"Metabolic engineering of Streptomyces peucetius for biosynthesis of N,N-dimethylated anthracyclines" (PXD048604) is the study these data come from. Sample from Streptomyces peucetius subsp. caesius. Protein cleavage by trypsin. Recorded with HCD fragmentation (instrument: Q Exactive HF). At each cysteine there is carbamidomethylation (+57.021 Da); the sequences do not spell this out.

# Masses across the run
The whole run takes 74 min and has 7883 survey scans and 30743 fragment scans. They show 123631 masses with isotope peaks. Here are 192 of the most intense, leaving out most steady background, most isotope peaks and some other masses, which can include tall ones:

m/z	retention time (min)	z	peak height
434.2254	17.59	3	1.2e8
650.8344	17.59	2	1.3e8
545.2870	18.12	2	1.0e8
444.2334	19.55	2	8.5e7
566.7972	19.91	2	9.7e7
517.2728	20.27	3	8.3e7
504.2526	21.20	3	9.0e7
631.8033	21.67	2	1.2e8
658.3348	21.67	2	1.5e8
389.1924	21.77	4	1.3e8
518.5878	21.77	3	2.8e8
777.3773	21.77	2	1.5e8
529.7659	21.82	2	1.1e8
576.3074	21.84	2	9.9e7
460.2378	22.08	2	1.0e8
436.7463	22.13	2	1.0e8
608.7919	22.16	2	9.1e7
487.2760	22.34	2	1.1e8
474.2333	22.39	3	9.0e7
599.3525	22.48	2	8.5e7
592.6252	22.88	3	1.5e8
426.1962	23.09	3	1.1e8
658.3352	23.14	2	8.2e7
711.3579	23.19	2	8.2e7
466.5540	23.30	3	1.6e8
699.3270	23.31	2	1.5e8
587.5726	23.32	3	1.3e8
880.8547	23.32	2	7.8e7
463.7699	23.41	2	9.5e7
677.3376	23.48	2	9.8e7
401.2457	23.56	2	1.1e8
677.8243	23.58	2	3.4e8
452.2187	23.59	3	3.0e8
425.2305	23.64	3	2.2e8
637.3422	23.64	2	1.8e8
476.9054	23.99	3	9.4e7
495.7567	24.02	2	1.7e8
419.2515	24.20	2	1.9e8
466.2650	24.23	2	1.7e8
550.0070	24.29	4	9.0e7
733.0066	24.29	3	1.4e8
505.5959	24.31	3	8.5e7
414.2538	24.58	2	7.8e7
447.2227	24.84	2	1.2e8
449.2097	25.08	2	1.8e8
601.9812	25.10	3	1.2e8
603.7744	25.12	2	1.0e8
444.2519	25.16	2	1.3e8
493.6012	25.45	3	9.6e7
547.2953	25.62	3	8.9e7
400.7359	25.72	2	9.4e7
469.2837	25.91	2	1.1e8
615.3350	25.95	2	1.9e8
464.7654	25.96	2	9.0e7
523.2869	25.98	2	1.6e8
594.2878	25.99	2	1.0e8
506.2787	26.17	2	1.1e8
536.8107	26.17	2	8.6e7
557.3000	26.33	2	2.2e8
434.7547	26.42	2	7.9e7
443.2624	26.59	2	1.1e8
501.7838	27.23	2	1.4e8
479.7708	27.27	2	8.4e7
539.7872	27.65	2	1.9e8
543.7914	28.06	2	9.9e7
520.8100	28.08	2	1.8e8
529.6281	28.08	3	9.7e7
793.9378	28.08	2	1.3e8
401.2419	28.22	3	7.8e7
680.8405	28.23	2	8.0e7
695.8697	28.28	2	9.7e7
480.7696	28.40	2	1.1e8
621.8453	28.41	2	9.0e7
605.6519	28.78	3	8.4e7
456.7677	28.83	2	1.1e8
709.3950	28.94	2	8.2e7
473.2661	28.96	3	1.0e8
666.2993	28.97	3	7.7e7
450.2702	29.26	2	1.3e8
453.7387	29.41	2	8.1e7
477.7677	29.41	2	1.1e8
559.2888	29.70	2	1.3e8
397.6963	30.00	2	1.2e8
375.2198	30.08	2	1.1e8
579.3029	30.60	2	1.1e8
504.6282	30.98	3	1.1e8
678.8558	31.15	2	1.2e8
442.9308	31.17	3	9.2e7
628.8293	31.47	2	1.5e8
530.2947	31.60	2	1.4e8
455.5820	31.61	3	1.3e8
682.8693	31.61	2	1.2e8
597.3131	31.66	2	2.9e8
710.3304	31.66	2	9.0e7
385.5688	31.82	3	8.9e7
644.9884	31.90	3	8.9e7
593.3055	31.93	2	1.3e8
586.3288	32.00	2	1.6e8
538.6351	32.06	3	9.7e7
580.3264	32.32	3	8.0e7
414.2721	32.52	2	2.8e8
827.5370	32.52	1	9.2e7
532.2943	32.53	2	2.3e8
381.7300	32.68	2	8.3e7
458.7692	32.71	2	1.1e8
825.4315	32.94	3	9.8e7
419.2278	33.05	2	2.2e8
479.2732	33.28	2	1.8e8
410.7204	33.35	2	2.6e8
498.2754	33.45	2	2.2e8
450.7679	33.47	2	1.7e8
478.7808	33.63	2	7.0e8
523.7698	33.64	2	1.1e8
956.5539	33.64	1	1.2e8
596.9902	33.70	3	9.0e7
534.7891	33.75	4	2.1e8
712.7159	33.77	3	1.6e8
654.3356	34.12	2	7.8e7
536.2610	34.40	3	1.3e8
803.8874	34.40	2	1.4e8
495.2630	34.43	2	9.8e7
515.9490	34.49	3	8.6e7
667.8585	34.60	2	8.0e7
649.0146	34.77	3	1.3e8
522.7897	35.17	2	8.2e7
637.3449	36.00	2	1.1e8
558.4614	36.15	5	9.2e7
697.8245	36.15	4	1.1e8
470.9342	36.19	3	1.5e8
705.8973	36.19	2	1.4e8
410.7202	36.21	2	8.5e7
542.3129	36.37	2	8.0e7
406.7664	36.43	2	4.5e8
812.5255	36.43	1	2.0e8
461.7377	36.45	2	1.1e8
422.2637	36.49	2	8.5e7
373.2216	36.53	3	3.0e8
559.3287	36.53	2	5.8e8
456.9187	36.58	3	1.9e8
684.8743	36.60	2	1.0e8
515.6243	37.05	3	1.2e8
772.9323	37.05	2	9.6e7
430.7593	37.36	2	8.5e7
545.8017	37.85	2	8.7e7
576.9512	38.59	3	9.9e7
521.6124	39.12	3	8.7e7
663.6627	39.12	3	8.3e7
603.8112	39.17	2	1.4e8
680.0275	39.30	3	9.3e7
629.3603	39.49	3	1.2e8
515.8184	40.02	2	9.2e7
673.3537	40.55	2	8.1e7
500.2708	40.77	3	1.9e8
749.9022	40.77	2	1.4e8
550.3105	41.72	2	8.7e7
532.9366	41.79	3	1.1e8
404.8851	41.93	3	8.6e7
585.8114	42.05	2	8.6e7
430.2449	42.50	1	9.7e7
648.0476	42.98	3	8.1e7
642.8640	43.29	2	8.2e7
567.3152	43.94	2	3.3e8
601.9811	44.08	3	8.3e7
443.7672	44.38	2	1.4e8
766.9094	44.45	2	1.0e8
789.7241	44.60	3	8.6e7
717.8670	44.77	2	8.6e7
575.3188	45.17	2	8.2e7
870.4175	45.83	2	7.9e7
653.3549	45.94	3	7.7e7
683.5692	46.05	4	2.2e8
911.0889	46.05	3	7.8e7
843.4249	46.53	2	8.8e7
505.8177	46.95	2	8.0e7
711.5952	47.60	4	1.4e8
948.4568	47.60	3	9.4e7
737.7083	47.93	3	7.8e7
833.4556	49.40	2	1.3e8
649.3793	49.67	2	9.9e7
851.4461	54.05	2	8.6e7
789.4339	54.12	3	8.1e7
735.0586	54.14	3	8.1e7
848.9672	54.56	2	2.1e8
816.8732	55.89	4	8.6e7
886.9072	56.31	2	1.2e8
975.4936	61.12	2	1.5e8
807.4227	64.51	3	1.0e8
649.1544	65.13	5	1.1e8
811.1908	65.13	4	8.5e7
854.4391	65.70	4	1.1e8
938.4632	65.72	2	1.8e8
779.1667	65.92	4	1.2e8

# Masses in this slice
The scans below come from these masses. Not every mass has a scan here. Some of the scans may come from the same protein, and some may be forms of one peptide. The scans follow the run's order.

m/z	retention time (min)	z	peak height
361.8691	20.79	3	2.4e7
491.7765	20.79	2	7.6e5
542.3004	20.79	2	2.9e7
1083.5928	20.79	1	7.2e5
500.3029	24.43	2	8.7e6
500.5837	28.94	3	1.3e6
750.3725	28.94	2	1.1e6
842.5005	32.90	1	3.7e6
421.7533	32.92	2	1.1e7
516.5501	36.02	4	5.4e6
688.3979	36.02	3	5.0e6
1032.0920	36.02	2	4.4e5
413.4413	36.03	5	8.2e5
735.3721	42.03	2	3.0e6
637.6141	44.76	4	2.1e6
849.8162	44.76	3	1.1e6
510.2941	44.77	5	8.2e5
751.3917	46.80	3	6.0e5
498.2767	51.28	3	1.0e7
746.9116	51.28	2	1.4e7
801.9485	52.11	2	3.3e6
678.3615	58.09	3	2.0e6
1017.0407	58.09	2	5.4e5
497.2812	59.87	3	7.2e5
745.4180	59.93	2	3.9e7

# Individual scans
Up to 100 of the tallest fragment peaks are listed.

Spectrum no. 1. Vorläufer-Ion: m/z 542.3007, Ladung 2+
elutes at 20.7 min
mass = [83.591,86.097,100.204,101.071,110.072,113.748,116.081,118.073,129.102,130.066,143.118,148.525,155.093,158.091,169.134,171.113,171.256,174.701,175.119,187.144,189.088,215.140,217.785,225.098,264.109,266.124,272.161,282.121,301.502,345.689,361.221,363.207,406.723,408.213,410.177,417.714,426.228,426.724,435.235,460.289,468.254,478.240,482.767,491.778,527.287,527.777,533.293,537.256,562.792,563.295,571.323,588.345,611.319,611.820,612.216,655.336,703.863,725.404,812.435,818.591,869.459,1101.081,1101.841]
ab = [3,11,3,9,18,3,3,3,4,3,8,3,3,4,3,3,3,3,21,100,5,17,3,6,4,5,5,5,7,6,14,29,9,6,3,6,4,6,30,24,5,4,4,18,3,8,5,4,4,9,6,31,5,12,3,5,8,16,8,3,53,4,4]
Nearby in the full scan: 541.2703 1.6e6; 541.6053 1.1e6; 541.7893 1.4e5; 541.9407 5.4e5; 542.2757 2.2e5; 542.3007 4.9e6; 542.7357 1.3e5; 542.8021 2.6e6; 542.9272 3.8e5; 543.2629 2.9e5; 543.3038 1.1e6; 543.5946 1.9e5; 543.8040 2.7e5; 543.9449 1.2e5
Fragment annotation: 86.097 is immonium L/I, 101.071 is immonium Q, 110.072 is immonium H, 143.118 is internal-LG-CO, 158.091 is y1-NH3+, 171.113 is internal-LG, 175.119 is y1+, 187.144 is a2+, 215.140 is b2+, 225.098 is internal-SH, 264.109 is internal-GSH-H2O, 266.124 is internal-HQ, 272.161 is b3+, 282.121 is internal-GSH, 361.221 is y3+, 363.207 is y6++, 406.723 is y7++, 410.177 is internal-GSHQ, 426.228 is y8-H2O++, 426.724 is y8-NH3++, 435.235 is y8++, 460.289 is y4+, 478.240 is b5-H2O+, 482.767 is y9-H2O++, 491.778 is y9++, 533.293 is prec-H2O++, 571.323 is y5-NH3+, 588.345 is y5+, 725.404 is y6+, 812.435 is y7+, 869.459 is y8+
Shortlist:
#1 TLGSHQVSVR, probability 0.99
From: Large ribosomal subunit protein bL9 (rplI, A0ABY6IBA9)

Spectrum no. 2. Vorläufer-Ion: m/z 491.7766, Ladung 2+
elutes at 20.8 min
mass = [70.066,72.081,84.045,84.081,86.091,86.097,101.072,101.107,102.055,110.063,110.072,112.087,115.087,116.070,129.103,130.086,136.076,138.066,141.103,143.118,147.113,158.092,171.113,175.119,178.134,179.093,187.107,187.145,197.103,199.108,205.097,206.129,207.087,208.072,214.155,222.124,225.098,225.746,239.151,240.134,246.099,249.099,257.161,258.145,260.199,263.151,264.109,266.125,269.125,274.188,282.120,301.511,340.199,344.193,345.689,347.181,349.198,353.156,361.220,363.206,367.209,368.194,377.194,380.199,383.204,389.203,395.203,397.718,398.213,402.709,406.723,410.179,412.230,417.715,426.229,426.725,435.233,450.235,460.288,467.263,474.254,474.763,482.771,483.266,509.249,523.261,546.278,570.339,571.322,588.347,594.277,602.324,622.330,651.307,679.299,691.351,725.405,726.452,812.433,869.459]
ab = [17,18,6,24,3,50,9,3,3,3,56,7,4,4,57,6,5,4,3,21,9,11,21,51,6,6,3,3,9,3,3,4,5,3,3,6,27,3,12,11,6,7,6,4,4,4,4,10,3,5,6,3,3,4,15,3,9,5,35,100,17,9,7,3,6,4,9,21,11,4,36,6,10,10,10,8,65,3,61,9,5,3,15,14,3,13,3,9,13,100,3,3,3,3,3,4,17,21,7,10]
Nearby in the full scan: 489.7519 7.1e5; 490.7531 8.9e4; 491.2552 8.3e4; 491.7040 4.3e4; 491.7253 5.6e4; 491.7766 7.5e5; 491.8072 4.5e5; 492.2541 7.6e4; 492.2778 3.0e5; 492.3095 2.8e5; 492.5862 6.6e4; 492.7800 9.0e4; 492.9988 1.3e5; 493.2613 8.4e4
Relative to scan 1, this peptide measures about 101.05 Da lighter. The two peak together, so the shorter may have broken off the longer in the ion source. Recurring here: that scan's y4+, y5+, y6+, y6++, y7+, y7++, y8+ and y8++. Shifted by that mass: scan 1's b3+ to 171.113 (b2+ here).
Fragment annotation: 72.081 is immonium V, 84.045 is immonium Q-NH3, 86.097 is immonium L/I, 101.072 is immonium Q, 110.072 is immonium H, 112.087 is immonium R-NH3, 143.118 is a2+, 158.092 is y1-NH3+, 171.113 is b2+, 175.119 is y1+, 187.107 is internal-VS, 197.103 is internal-SH-CO, 207.087 is internal-SH-H2O, 225.098 is internal-SH, 240.134 is b3-H2O+, 257.161 is y2-NH3+, 258.145 is b3+, 264.109 is internal-GSH-H2O, 266.125 is internal-HQ, 274.188 is y2+, 282.120 is internal-GSH, 344.193 is y3-NH3+, 353.156 is internal-SHQ, 361.220 is y3+, 363.206 is y6++, 367.209 is a4+, 377.194 is b4-H2O+, 395.203 is b4+, 397.718 is y7-H2O++, 398.213 is y7-NH3++, 406.723 is y7++, 410.179 is internal-GSHQ, 426.229 is y8-H2O++, 426.725 is y8-NH3++, 435.233 is y8++, 460.288 is y4+, 482.771 is prec-H2O++, 483.266 is prec-NH3++, 523.261 is b5+, 570.339 is y5-H2O+, 571.322 is y5-NH3+, 588.347 is y5+, 622.330 is b6+, 691.351 is b7-H2O+, 725.405 is y6+, 812.433 is y7+, 869.459 is y8+
Shortlist:
#1 LGSHQVSVR, probability 0.99
From: Large ribosomal subunit protein bL9 (rplI, A0ABY6IBA9)

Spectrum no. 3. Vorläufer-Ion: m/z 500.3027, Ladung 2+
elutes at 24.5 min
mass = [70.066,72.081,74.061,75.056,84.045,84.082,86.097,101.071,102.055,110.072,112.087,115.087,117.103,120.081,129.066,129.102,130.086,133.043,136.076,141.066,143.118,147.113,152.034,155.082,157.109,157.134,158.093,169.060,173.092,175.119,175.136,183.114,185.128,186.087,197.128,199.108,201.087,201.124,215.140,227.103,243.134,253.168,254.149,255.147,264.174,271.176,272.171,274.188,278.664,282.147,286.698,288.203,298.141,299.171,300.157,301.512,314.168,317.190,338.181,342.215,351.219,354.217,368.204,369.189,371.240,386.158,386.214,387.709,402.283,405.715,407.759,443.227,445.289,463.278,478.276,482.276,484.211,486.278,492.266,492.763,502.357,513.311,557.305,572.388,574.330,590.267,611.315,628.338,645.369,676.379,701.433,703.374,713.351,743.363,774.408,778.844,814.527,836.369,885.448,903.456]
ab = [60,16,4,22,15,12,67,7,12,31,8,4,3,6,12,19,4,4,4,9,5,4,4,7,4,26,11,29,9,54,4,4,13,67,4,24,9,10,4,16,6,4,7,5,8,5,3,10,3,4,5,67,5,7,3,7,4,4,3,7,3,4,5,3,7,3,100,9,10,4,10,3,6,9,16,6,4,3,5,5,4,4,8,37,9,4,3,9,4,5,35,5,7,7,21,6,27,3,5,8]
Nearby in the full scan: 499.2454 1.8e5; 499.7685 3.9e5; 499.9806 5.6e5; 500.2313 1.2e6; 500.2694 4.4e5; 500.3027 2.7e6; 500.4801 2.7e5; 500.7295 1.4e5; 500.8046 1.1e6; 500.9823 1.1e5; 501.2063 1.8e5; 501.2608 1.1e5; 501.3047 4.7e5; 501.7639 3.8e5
Fragment annotation: 72.081 is immonium V, 84.045 is immonium E-H2O, 84.082 is immonium K-NH3, 86.097 is immonium L/I, 101.071 is immonium Q, 102.055 is immonium E, 112.087 is immonium R-NH3, 157.109 is y1-H2O+, 158.093 is a2+, 169.060 is b2-NH3+, 175.119 is y1+, 186.087 is b2+, 271.176 is a3+, 274.188 is y2+, 282.147 is b3-NH3+, 286.698 is y5++, 299.171 is b3+, 300.157 is internal-EAV, 342.215 is y6-H2O++, 351.219 is y6++, 402.283 is y3+, 407.759 is y7++, 463.278 is y8-NH3++, 572.388 is y5+, 701.433 is y6+
Shortlist:
#1 GQLEAVKVR, probability 0.99
From: Large ribosomal subunit protein bL9 (rplI, A0ABY6IBA9)

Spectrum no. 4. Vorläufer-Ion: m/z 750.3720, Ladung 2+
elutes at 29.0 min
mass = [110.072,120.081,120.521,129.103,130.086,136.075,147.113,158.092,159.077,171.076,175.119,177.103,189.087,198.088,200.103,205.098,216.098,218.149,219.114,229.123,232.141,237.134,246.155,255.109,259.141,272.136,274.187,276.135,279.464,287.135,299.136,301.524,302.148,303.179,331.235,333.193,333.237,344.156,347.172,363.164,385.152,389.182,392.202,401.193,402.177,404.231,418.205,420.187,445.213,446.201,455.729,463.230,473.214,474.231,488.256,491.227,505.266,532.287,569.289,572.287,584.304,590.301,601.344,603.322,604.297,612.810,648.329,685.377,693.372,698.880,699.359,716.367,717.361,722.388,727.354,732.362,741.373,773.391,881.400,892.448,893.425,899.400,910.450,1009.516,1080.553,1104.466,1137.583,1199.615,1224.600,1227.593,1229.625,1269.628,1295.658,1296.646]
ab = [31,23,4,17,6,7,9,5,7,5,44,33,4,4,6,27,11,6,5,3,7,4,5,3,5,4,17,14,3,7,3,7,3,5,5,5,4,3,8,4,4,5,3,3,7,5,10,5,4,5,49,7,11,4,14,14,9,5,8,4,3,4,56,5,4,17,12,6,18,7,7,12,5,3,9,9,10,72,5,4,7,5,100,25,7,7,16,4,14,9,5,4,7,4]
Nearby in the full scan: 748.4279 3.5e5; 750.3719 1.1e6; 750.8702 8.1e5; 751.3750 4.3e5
Fragment annotation: 110.072 is immonium H, 120.081 is immonium F, 158.092 is y1-NH3+, 159.077 is internal-AS, 175.119 is y1+, 177.103 is a2+, 198.088 is internal-ASG-H2O, 205.098 is b2+, 216.098 is internal-ASG, 219.114 is internal-FA, 237.134 is internal-VH, 246.155 is y2+, 276.135 is b3+, 287.135 is internal-ASGA, 303.179 is y3+, 363.164 is b4+, 402.177 is b5-H2O+, 420.187 is b5+, 455.729 is y9++, 463.230 is a6+, 473.214 is b6-H2O+, 488.256 is y5+, 491.227 is b6+, 505.266 is y10++, 569.289 is y12++, 572.287 is b7-H2O+, 590.301 is b7+, 601.344 is y6+, 604.297 is y13-NH3++, 612.810 is y13++, 648.329 is y14++, 699.359 is a8+, 716.367 is y7+, 727.354 is b8+, 741.373 is prec-H2O++, 773.391 is y8+, 881.400 is b10-H2O+, 892.448 is y9-H2O+, 893.425 is y9-NH3+, 899.400 is b10+, 910.450 is y9+, 1009.516 is y10+, 1080.553 is y11+, 1137.583 is y12+, 1224.600 is y13+, 1295.658 is y14+
Shortlist:
#1 GFASGAVHGDLGQGAR, probability 0.99
From: RNA helicase (OGH68_24125, A0ABY6IEF9)

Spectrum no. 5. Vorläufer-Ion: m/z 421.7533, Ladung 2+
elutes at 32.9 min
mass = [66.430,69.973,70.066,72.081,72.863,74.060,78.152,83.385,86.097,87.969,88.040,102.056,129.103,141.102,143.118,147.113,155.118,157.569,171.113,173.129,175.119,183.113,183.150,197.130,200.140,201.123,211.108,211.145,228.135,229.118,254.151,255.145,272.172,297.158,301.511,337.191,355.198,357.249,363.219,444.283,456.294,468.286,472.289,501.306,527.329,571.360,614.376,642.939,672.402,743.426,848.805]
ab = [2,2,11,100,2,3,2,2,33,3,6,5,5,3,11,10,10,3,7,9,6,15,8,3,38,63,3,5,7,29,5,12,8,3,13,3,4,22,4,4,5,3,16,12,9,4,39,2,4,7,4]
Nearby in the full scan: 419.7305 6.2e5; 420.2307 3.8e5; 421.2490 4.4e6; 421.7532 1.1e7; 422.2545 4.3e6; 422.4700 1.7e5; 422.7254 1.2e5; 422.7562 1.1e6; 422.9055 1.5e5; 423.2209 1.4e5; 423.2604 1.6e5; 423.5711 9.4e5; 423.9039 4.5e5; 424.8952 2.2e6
Fragment annotation: 70.066 is immonium P, 72.081 is immonium V, 86.097 is immonium L/I, 102.056 is immonium E, 129.103 is y1-H2O+, 143.118 is internal-LG-CO, 147.113 is y1+, 171.113 is internal-LG, 183.150 is internal-PI-CO, 201.123 is a2+, 211.108 is b2-H2O+, 211.145 is internal-PI, 229.118 is b2+, 355.198 is internal-LGSP, 357.249 is y3+, 363.219 is y7-H2O++, 444.283 is y4+, 501.306 is y5+, 614.376 is y6+, 743.426 is y7+
Shortlist:
#1 VELGSPIK, probability 0.95
From: Large ribosomal subunit protein bL9 (rplI, A0ABY6IBA9)

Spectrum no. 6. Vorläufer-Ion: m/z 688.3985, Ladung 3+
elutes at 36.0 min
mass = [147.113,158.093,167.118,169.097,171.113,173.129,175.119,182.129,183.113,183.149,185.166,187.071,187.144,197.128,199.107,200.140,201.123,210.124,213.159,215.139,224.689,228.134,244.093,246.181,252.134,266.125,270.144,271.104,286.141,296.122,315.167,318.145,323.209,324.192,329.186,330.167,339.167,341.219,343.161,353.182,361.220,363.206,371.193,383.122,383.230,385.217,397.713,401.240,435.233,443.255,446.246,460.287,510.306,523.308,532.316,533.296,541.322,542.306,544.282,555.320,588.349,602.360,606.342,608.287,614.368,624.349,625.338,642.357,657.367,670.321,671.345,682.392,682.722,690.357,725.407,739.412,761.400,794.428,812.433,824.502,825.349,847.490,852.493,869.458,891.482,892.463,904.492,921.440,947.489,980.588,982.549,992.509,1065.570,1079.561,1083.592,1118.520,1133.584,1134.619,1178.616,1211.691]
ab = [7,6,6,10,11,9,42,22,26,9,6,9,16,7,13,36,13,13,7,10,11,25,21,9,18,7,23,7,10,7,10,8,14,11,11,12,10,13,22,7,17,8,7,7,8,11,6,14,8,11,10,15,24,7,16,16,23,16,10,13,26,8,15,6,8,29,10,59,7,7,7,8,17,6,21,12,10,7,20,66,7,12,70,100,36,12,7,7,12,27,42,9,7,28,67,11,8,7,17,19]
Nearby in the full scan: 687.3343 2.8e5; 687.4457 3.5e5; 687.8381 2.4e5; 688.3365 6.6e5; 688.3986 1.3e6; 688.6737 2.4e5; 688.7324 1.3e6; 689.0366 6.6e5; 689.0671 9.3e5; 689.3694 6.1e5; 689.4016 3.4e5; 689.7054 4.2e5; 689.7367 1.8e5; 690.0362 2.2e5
Against scan 1, this peptide measures about 979.59 Da heavier. Shared peaks include scan 1's y3+, y4+, y5+, y6+, y6++, y7+, y8+ and y8++.
Fragment annotation: 158.093 is y1-NH3+, 171.113 is internal-LG, 175.119 is y1+, 187.144 is internal-TL-CO, 197.128 is internal-TL-H2O, 200.140 is internal-QV-CO, 215.139 is internal-TL, 228.134 is internal-QV, 266.125 is internal-HQ, 315.167 is internal-QVS, 361.220 is y3+, 363.206 is y6++, 385.217 is b3+, 397.713 is y7-H2O++, 435.233 is y8++, 443.255 is y4-NH3+, 460.287 is y4+, 532.316 is b10-H2O++, 533.296 is y10-H2O++, 541.322 is b10++, 542.306 is y10++, 555.320 is b5+, 588.349 is y5+, 606.342 is y11++, 624.349 is b6-H2O+, 625.338 is b6-NH3+, 642.357 is b6+, 682.392 is prec-H2O+++, 682.722 is prec-NH3+++, 725.407 is y6+, 739.412 is b7+, 794.428 is y7-H2O+, 812.433 is y7+, 824.502 is a8+, 852.493 is b8+, 869.458 is y8+, 904.492 is y17++, 980.588 is b9+, 982.549 is y9+, 1065.570 is y10-H2O+, 1083.592 is y10+, 1211.691 is y11+
Shortlist:
#1 RVELGSPIKTLGSHQVSVR, probability 0.99
From: Large ribosomal subunit protein bL9 (rplI, A0ABY6IBA9)

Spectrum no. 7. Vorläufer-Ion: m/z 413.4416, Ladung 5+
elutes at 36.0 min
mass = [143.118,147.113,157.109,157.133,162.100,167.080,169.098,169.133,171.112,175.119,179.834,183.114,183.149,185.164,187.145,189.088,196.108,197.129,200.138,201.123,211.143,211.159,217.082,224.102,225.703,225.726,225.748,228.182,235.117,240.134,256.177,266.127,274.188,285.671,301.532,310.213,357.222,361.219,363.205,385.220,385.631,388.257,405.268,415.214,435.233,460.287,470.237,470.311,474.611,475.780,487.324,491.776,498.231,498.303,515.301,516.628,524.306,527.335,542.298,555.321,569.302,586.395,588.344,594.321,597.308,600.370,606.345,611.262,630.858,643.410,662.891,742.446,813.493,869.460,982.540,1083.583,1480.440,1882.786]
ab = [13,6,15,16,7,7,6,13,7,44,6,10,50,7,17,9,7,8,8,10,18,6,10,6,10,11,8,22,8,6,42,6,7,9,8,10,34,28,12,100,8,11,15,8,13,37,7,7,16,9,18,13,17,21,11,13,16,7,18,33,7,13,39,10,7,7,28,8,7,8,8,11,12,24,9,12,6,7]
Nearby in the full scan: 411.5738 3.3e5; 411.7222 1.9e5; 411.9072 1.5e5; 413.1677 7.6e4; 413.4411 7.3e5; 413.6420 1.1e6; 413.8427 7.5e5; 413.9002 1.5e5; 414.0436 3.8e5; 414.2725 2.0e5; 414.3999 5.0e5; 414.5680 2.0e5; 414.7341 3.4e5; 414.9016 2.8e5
Same neutral mass as scan 6, in a different charge state and at about the same time. Shared peaks include scan 6's y5+, y6++, y8+, y8++, y9+, y10+, y10++ and y11++.
Fragment annotation: 143.118 is internal-LG-CO, 157.109 is y1-H2O+, 171.112 is internal-LG, 175.119 is y1+, 183.149 is internal-PI-CO, 211.143 is internal-PI, 228.182 is a2+, 256.177 is b2+, 266.127 is internal-HQ, 274.188 is y2+, 285.671 is y5-H2O++, 357.222 is a3+, 361.219 is y3+, 363.205 is y6++, 385.220 is b3+, 435.233 is y8++, 460.287 is y4+, 470.311 is a4+, 474.611 is y13+++, 491.776 is y9++, 498.303 is b4+, 542.298 is y10++, 555.321 is b5+, 588.344 is y5+, 606.345 is y11++, 662.891 is y12++, 869.460 is y8+, 982.540 is y9+, 1083.583 is y10+
Shortlist:
#1 RVELGSPIKTLGSHQVSVR, probability 0.99
From: Large ribosomal subunit protein bL9 (rplI, A0ABY6IBA9)

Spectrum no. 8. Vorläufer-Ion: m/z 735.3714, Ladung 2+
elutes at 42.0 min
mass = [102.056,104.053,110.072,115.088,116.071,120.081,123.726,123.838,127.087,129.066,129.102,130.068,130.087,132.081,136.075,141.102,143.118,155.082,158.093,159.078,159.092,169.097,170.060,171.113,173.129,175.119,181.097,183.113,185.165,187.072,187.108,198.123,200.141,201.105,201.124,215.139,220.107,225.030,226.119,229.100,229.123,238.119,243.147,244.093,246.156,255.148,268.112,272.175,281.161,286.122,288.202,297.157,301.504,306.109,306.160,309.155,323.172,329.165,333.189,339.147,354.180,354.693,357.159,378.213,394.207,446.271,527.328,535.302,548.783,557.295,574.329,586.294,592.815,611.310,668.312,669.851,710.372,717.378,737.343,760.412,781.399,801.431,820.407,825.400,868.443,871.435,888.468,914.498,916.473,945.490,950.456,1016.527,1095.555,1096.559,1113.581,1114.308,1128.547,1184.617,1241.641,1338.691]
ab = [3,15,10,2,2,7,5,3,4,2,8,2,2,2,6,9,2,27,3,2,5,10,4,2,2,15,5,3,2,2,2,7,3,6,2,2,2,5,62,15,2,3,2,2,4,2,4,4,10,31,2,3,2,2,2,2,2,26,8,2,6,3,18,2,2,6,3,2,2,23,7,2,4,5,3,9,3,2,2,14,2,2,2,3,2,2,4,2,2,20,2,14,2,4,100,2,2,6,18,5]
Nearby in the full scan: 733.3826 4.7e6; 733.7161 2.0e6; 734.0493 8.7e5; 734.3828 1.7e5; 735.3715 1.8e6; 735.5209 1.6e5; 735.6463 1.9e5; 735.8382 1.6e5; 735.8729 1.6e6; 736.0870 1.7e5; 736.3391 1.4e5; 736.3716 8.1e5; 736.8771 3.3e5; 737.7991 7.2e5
Fragment annotation: 104.053 is immonium M, 127.087 is internal-PG-CO, 129.066 is internal-GA, 141.102 is internal-AP-CO, 155.082 is internal-PG, 158.093 is y1-NH3+, 159.078 is internal-SA, 159.092 is immonium W, 169.097 is internal-AP, 173.129 is internal-LS-CO, 175.119 is y1+, 183.113 is internal-LS-H2O, 201.105 is a2+, 201.124 is internal-LS, 226.119 is internal-PGA, 229.100 is b2+, 246.156 is y2+, 268.112 is b3-H2O+, 286.122 is b3+, 297.157 is internal-GAPA, 323.172 is internal-PGAP, 329.165 is a4+, 333.189 is y3+, 339.147 is b4-H2O+, 357.159 is b4+, 394.207 is internal-PGAPA, 446.271 is y4+, 548.783 is y10-NH3++, 557.295 is y10++, 574.329 is y5+, 592.815 is y11++, 668.312 is internal-PAGQWQ, 669.851 is y13++, 760.412 is y6+, 871.435 is y7-NH3+, 888.468 is y7+, 945.490 is y8+, 1016.527 is y9+, 1096.559 is y10-NH3+, 1113.581 is y10+, 1184.617 is y11+, 1241.641 is y12+, 1338.691 is y13+
Shortlist:
#1 MPGAPAGQWQLSAR, probability 0.99

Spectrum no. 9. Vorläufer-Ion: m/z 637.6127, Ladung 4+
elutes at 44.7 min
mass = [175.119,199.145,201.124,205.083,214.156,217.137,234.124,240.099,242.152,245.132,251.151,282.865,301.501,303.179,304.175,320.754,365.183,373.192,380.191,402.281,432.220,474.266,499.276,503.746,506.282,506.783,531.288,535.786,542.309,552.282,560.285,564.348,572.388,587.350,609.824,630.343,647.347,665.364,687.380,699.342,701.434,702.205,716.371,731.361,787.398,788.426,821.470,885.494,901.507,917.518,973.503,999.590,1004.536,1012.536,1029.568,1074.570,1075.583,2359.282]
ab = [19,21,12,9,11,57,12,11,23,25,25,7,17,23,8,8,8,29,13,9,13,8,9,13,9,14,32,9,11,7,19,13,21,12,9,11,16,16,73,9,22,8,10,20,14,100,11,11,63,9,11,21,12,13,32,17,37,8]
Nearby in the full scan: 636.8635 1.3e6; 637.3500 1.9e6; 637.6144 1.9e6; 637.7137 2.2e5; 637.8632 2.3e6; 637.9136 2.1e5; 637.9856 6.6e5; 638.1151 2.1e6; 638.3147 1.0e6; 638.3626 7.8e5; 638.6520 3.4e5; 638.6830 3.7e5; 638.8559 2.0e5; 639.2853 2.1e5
Against scan 3, this peptide measures about 1547.83 Da heavier. The peaks in common include that scan's y1+, y3+, y5+ and y6+.
Fragment annotation: 175.119 is y1+, 251.151 is b2+, 380.191 is b3+, 402.281 is y3+, 564.348 is y10++, 572.388 is y5+, 647.347 is b6-H2O+, 665.364 is b6+, 701.434 is y6+, 885.494 is y16++, 999.590 is y9+
Shortlist:
#1 IHEIATIEQANSIKGQLEAVKVR, probability 0.90
From: Large ribosomal subunit protein bL9 (rplI, A0ABY6IBA9)

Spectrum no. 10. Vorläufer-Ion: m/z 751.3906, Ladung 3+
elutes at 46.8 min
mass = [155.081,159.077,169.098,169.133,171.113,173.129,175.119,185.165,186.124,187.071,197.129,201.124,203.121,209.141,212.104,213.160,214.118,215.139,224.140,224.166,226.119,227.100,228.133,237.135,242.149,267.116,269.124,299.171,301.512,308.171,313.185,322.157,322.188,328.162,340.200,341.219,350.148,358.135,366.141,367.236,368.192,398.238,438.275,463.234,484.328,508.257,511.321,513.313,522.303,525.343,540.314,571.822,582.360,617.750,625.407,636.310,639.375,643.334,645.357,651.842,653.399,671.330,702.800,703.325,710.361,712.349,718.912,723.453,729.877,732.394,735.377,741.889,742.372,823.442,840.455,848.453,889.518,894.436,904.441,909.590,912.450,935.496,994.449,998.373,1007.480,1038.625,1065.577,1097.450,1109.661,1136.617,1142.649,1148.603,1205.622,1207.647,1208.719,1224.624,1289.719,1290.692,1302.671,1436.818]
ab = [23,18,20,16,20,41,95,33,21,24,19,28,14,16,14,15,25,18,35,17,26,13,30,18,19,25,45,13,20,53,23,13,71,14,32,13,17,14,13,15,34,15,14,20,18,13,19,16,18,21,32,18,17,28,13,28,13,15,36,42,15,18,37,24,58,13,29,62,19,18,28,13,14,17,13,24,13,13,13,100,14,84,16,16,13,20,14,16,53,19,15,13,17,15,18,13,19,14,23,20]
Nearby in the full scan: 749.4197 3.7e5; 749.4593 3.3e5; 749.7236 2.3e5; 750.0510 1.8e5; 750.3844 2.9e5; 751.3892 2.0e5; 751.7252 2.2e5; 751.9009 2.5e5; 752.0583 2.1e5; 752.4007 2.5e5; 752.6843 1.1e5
Fragment annotation: 159.077 is a2+, 175.119 is y1+, 187.071 is b2+, 484.328 is y4+, 718.912 is y13++, 889.518 is y16++, 909.590 is y8+, 1038.625 is y9+, 1109.661 is y10+, 1208.719 is y11+, 1436.818 is y13+
Shortlist:
#1 ADQCVQNPMVAEPSKLPVLR, probability 0.90

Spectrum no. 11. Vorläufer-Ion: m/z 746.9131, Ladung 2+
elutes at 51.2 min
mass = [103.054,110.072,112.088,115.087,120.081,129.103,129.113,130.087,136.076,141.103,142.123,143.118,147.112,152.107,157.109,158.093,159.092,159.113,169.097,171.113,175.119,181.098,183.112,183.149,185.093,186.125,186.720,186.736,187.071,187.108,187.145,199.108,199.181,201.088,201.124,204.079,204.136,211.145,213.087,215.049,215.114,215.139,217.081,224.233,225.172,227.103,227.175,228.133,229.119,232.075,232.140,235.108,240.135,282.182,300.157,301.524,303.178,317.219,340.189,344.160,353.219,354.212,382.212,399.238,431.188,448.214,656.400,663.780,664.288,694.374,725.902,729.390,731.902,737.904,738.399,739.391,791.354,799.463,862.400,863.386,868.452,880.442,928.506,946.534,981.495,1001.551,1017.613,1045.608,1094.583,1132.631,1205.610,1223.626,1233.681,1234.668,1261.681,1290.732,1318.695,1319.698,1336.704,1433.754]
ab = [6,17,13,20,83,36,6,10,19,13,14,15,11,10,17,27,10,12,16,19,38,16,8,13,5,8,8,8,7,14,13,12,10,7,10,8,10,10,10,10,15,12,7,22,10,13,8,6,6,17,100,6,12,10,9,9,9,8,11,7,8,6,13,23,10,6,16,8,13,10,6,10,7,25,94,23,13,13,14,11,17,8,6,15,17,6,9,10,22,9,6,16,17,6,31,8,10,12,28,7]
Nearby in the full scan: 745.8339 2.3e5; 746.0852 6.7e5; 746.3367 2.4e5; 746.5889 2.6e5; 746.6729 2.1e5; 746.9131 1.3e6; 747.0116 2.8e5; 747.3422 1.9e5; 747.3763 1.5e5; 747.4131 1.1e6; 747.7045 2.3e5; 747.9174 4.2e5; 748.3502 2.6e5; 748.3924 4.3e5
Fragment annotation: 112.088 is immonium R-NH3, 120.081 is immonium F, 129.113 is a1+, 157.109 is y1-H2O+, 158.093 is y1-NH3+, 159.113 is internal-VS-CO, 169.097 is internal-VS-H2O, 175.119 is y1+, 183.112 is internal-LS-H2O, 187.071 is internal-EG, 187.108 is internal-VS, 199.181 is internal-IL-CO, 201.124 is internal-LS, 215.114 is y2-NH3+, 217.081 is internal-SE, 227.175 is internal-IL, 232.140 is y2+, 235.108 is internal-SF, 344.160 is y3-NH3+, 382.212 is b3-NH3+, 399.238 is b3+, 431.188 is y4-NH3+, 448.214 is y4+, 737.904 is prec-H2O++, 738.399 is prec-NH3++, 799.463 is b7+, 946.534 is b8+, 981.495 is y9+, 1017.613 is a9+, 1045.608 is b9+, 1094.583 is y10+, 1132.631 is b10+, 1205.610 is y11-H2O+, 1223.626 is y11+, 1233.681 is a11+, 1261.681 is b11+, 1318.695 is b12+, 1319.698 is y12-NH3+, 1336.704 is y12+
Shortlist:
#1 RLEILSSFVSEGR, probability 0.99

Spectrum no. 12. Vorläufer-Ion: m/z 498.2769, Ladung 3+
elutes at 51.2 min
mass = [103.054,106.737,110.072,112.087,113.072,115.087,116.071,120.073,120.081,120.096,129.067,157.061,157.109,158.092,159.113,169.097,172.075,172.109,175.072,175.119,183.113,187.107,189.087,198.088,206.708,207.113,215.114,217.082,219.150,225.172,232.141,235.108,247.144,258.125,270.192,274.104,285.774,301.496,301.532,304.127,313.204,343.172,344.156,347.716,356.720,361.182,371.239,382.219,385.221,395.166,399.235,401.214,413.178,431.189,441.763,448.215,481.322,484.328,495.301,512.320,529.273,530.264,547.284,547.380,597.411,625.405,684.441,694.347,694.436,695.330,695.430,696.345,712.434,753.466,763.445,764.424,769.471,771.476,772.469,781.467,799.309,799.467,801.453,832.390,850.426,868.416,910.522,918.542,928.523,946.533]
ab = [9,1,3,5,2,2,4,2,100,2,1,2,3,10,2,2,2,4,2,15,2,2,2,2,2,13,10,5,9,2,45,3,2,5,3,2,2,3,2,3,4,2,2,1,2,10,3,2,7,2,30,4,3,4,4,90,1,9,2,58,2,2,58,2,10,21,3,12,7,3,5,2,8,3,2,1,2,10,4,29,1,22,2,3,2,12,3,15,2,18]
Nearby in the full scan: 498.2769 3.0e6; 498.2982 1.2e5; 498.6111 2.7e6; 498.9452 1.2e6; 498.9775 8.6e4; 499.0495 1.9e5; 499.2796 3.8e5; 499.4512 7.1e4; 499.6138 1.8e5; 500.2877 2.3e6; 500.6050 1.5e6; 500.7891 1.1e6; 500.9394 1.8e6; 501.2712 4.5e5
Same neutral mass as scan 11, in a different charge state and at about the same time. Shared peaks include that scan's b3+, b7+, b8+, y1+, y2+ and y4+.
Fragment annotation: 112.087 is immonium R-NH3, 120.081 is immonium F, 157.061 is internal-SS-H2O, 157.109 is y1-H2O+, 158.092 is y1-NH3+, 159.113 is internal-VS-CO, 169.097 is internal-VS-H2O, 175.072 is internal-SS, 175.119 is y1+, 187.107 is internal-VS, 189.087 is internal-SE-CO, 207.113 is internal-SF-CO, 215.114 is y2-NH3+, 217.082 is internal-SE, 219.150 is internal-FV-CO, 232.141 is y2+, 235.108 is internal-SF, 247.144 is internal-FV, 270.192 is b2+, 274.104 is internal-SEG, 313.204 is b5++, 343.172 is y3-H2O+, 344.156 is y3-NH3+, 347.716 is b6-H2O++, 356.720 is b6++, 361.182 is y3+, 371.239 is a3+, 399.235 is b3+, 431.189 is y4-NH3+, 448.215 is y4+, 484.328 is a4+, 512.320 is b4+, 529.273 is y5-H2O+, 547.284 is y5+, 597.411 is a5+, 625.405 is b5+, 684.441 is a6+, 694.347 is y6+, 712.434 is b6+, 771.476 is a7+, 799.467 is b7+, 868.416 is y8+, 918.542 is a8+, 928.523 is b8-H2O+, 946.533 is b8+
Shortlist:
#1 RLEILSSFVSEGR, probability 0.99

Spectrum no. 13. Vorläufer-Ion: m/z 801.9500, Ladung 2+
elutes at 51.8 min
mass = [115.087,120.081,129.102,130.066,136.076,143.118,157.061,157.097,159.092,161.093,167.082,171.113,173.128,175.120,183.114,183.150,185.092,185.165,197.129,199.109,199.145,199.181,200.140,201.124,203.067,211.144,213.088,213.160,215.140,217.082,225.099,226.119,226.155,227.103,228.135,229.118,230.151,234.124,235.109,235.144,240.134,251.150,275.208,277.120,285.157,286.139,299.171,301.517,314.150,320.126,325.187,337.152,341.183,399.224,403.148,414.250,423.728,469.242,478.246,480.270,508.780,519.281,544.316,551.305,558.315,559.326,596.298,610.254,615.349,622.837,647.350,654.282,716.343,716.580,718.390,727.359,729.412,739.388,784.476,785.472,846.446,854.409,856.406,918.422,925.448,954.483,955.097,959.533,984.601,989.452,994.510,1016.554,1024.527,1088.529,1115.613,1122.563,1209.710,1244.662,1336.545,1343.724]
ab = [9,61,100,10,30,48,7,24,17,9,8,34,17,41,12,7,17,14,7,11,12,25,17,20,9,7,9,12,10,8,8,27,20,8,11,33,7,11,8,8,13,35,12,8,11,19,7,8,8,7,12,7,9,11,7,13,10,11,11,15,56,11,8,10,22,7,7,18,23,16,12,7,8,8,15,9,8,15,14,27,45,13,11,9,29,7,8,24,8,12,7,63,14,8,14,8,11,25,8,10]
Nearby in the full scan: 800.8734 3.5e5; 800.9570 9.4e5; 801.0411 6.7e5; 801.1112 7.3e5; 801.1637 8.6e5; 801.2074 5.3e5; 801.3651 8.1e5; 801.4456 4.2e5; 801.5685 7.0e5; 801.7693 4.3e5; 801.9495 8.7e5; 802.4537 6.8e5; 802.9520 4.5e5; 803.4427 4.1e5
Fragment annotation: 161.093 is y2+, 251.150 is b2+, 286.139 is internal-GVE, 299.171 is internal-QLG, 399.224 is internal-LGVE, 423.728 is b8++, 480.270 is b9++, 508.780 is b10++, 558.315 is b11++, 622.837 is b12++, 647.350 is b6+, 718.390 is b7+, 846.446 is b8+, 959.533 is b9+, 1016.554 is b10+, 1115.613 is b11+, 1244.662 is b12+, 1343.724 is b13+
Shortlist:
#1 LHPEVAAQLGVEVVAA, probability 0.99
From: Large ribosomal subunit protein bL9 (rplI, A0ABY6IBA9)

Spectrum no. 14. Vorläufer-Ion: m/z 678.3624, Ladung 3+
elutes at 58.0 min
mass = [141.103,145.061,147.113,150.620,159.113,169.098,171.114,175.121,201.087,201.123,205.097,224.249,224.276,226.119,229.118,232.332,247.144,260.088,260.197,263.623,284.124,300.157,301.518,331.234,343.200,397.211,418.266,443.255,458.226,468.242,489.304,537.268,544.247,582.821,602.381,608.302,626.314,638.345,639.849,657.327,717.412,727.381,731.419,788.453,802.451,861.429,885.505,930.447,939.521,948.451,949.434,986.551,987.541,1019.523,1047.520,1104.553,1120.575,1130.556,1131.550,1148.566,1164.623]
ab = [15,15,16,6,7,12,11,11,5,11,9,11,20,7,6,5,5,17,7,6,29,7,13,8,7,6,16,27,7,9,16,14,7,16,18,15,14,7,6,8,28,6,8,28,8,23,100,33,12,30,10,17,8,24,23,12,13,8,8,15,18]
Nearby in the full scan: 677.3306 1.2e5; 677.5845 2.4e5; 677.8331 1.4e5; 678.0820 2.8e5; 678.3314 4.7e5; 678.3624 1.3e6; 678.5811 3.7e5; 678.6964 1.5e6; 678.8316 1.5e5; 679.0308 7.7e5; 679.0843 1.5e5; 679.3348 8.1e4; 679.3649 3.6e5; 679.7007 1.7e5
Fragment annotation: 141.103 is internal-PA-CO, 145.061 is b2+, 147.113 is y1+, 169.098 is internal-PA, 201.123 is y4-NH3++, 205.097 is internal-FG, 229.118 is internal-DI, 260.088 is b3+, 260.197 is y2+, 263.623 is b6-H2O++, 284.124 is internal-PAD, 300.157 is internal-ADI, 331.234 is y3+, 343.200 is internal-IASA, 397.211 is internal-PADI, 418.266 is y4+, 443.255 is y9++, 468.242 is internal-PADIA, 489.304 is y5+, 544.247 is b6+, 602.381 is y6+, 657.327 is b7+, 717.412 is y7+, 788.453 is y8+, 861.429 is b9+, 885.505 is y9+, 930.447 is b10-H2O+, 948.451 is b10+, 986.551 is y10+, 1019.523 is a11+, 1047.520 is b11+, 1120.575 is a12+, 1130.556 is b12-H2O+, 1131.550 is b12-NH3+, 1148.566 is b12+
Shortlist:
#1 SGDAGRLFGSVTPADIASAIK, probability 0.99
From: Large ribosomal subunit protein bL9 (rplI, A0ABY6IBA9)

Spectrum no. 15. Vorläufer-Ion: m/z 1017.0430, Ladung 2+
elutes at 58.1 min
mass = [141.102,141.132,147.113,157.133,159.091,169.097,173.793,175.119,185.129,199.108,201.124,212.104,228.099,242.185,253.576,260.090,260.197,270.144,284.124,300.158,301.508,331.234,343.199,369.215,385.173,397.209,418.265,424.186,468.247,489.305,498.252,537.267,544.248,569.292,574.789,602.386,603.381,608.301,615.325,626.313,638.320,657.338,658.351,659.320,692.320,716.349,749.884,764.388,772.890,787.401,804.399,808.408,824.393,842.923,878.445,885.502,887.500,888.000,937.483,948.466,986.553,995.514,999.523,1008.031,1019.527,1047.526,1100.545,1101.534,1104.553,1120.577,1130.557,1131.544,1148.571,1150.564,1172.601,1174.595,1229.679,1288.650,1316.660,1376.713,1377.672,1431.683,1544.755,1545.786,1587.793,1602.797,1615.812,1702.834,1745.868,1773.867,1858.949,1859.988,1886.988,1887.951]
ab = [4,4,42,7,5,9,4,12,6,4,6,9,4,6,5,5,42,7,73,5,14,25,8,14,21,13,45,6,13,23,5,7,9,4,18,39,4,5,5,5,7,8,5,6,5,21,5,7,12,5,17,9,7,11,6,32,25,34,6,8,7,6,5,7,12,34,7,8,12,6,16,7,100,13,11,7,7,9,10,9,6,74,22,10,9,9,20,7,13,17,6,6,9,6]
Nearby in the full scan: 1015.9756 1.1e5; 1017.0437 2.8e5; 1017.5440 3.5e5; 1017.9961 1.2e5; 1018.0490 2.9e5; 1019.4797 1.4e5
The same neutral mass as scan 14, at another charge and at about the same time. Recurring here: scan 14's y1+, y2+, y3+, y4+, y5+, y6+, y9+ and y10+.
Fragment annotation: 141.102 is internal-PA-CO, 147.113 is y1+, 157.133 is internal-IA-CO, 169.097 is internal-PA, 185.129 is internal-IA, 199.108 is internal-TP, 201.124 is internal-VT, 242.185 is y2-H2O+, 260.090 is b3+, 260.197 is y2+, 270.144 is internal-TPA, 284.124 is internal-PAD, 300.158 is internal-ADI, 331.234 is y3+, 343.199 is internal-IASA, 369.215 is internal-VTPA, 385.173 is internal-TPAD, 397.209 is internal-PADI, 418.265 is y4+, 468.247 is internal-PADIA, 489.305 is y5+, 544.248 is b6+, 574.789 is b12++, 602.386 is y6+, 657.338 is b7+, 716.349 is b15++, 764.388 is b16-NH3++, 772.890 is b16++, 804.399 is b8+, 808.408 is b17++, 842.923 is b18-H2O++, 878.445 is b19-H2O++, 885.502 is y9+, 887.500 is y18++, 888.000 is y18++ M+1, 948.466 is b10+, 986.553 is y10+, 1008.031 is prec-H2O++, 1019.527 is a11+, 1047.526 is b11+, 1120.577 is a12+, 1130.557 is b12-H2O+, 1131.544 is b12-NH3+, 1148.571 is b12+, 1229.679 is y13+, 1316.660 is b14+, 1431.683 is b15+, 1544.755 is b16+, 1615.812 is b17+, 1702.834 is b18+, 1773.867 is b19+, 1886.988 is b20+
Shortlist:
#1 SGDAGRLFGSVTPADIASAIK, probability 0.99
From: Large ribosomal subunit protein bL9 (rplI, A0ABY6IBA9)

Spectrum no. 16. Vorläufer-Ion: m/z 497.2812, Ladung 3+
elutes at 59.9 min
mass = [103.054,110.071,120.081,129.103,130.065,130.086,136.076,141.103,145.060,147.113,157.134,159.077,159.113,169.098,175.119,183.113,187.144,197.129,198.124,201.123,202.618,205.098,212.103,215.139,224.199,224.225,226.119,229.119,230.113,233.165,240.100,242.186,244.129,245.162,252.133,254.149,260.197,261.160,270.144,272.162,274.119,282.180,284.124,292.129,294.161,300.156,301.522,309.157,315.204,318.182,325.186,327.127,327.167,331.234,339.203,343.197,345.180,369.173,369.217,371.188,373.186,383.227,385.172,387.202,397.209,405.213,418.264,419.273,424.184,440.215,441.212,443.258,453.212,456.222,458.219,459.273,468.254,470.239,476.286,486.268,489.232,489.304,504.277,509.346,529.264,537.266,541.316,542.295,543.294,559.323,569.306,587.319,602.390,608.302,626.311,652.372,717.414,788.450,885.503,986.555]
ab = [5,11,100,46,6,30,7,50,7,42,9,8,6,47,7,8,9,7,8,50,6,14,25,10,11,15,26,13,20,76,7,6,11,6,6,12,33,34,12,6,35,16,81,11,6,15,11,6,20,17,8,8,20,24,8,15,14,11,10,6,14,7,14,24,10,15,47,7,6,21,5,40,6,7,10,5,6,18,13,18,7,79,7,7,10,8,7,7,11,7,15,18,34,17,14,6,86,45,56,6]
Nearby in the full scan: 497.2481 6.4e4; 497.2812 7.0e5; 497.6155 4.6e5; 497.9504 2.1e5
Relative to scan 14, the neutral mass is about 543.24 Da lighter. Shared peaks include scan 14's y4+, y5+, y6+, y7+, y8+, y9+, y9++ and y10+. Moved by the same mass: scan 14's b9+ to 318.182 (b3+ here), b10+ to 405.213 (b4+ here), b11+ to 504.277 (b5+ here).
Fragment annotation: 120.081 is immonium F, 129.103 is y1-H2O+, 130.086 is y1-NH3+, 141.103 is internal-PA-CO, 145.060 is internal-GS, 147.113 is y1+, 159.077 is internal-AS, 169.098 is internal-PA, 201.123 is y4-NH3++, 205.098 is internal-FG, 212.103 is internal-ASA-H2O, 226.119 is internal-GSV-H2O, 229.119 is internal-DI, 230.113 is internal-ASA, 233.165 is a2+, 242.186 is y2-H2O+, 244.129 is internal-GSV, 252.133 is internal-TPA-H2O, 254.149 is internal-IAS-H2O, 260.197 is y2+, 261.160 is b2+, 270.144 is internal-TPA, 272.162 is internal-IAS, 274.119 is internal-FGS-H2O, 284.124 is internal-PAD, 292.129 is internal-FGS, 300.156 is internal-ADI, 318.182 is b3+, 331.234 is y3+, 343.197 is internal-IASA, 345.180 is internal-GSVT, 385.172 is internal-TPAD, 387.202 is b4-H2O+, 397.209 is internal-PADI, 405.213 is b4+, 418.264 is y4+, 443.258 is y9++, 476.286 is a5+, 486.268 is b5-H2O+, 489.304 is y5+, 504.277 is b5+, 587.319 is b6-H2O+, 602.390 is y6+, 717.414 is y7+, 788.450 is y8+, 885.503 is y9+, 986.555 is y10+
Shortlist:
#1 LFGSVTPADIASAIK, probability 0.99
From: Large ribosomal subunit protein bL9 (rplI, A0ABY6IBA9)

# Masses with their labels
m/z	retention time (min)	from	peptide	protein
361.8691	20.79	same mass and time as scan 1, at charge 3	TLGSHQVSVR	rplI
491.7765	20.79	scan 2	LGSHQVSVR	rplI
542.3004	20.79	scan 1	TLGSHQVSVR	rplI
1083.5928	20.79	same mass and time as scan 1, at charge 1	TLGSHQVSVR	rplI
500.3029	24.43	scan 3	GQLEAVKVR	rplI
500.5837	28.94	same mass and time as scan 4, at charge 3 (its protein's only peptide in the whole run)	GFASGAVHGDLGQGAR	RNA helicase (A0ABY6IEF9) (rests on one peptide)
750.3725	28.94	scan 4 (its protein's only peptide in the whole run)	GFASGAVHGDLGQGAR	RNA helicase (A0ABY6IEF9) (rests on one peptide)
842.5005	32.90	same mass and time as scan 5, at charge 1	VELGSPIK	rplI
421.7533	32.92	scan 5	VELGSPIK	rplI
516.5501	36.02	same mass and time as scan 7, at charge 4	RVELGSPIKTLGSHQVSVR	rplI
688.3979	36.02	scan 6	RVELGSPIKTLGSHQVSVR	rplI
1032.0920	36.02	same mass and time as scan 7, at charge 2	RVELGSPIKTLGSHQVSVR	rplI
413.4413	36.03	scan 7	RVELGSPIKTLGSHQVSVR	rplI
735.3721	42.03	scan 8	MPGAPAGQWQLSAR	-
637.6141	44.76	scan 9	IHEIATIEQANSIKGQLEAVKVR	rplI
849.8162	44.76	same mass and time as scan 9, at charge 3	IHEIATIEQANSIKGQLEAVKVR	rplI
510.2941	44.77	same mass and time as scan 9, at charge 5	IHEIATIEQANSIKGQLEAVKVR	rplI
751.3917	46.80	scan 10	ADQCVQNPMVAEPSKLPVLR	-
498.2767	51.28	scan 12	RLEILSSFVSEGR	-
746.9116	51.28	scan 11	RLEILSSFVSEGR	-
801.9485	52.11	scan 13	LHPEVAAQLGVEVVAA	rplI
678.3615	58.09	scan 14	SGDAGRLFGSVTPADIASAIK	rplI
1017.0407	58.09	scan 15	SGDAGRLFGSVTPADIASAIK	rplI
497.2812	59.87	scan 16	LFGSVTPADIASAIK	rplI
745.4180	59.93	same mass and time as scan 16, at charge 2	LFGSVTPADIASAIK	rplI

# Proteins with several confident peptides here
- Scans 1, 2, 3, 5, 6, 7, 9, 13, 14, 15 and 16: 9 peptides of Large ribosomal subunit protein bL9 (rplI, A0ABY6IBA9). These scans cover residues 56-78, 83-103 and 114-148 of its 148 residues.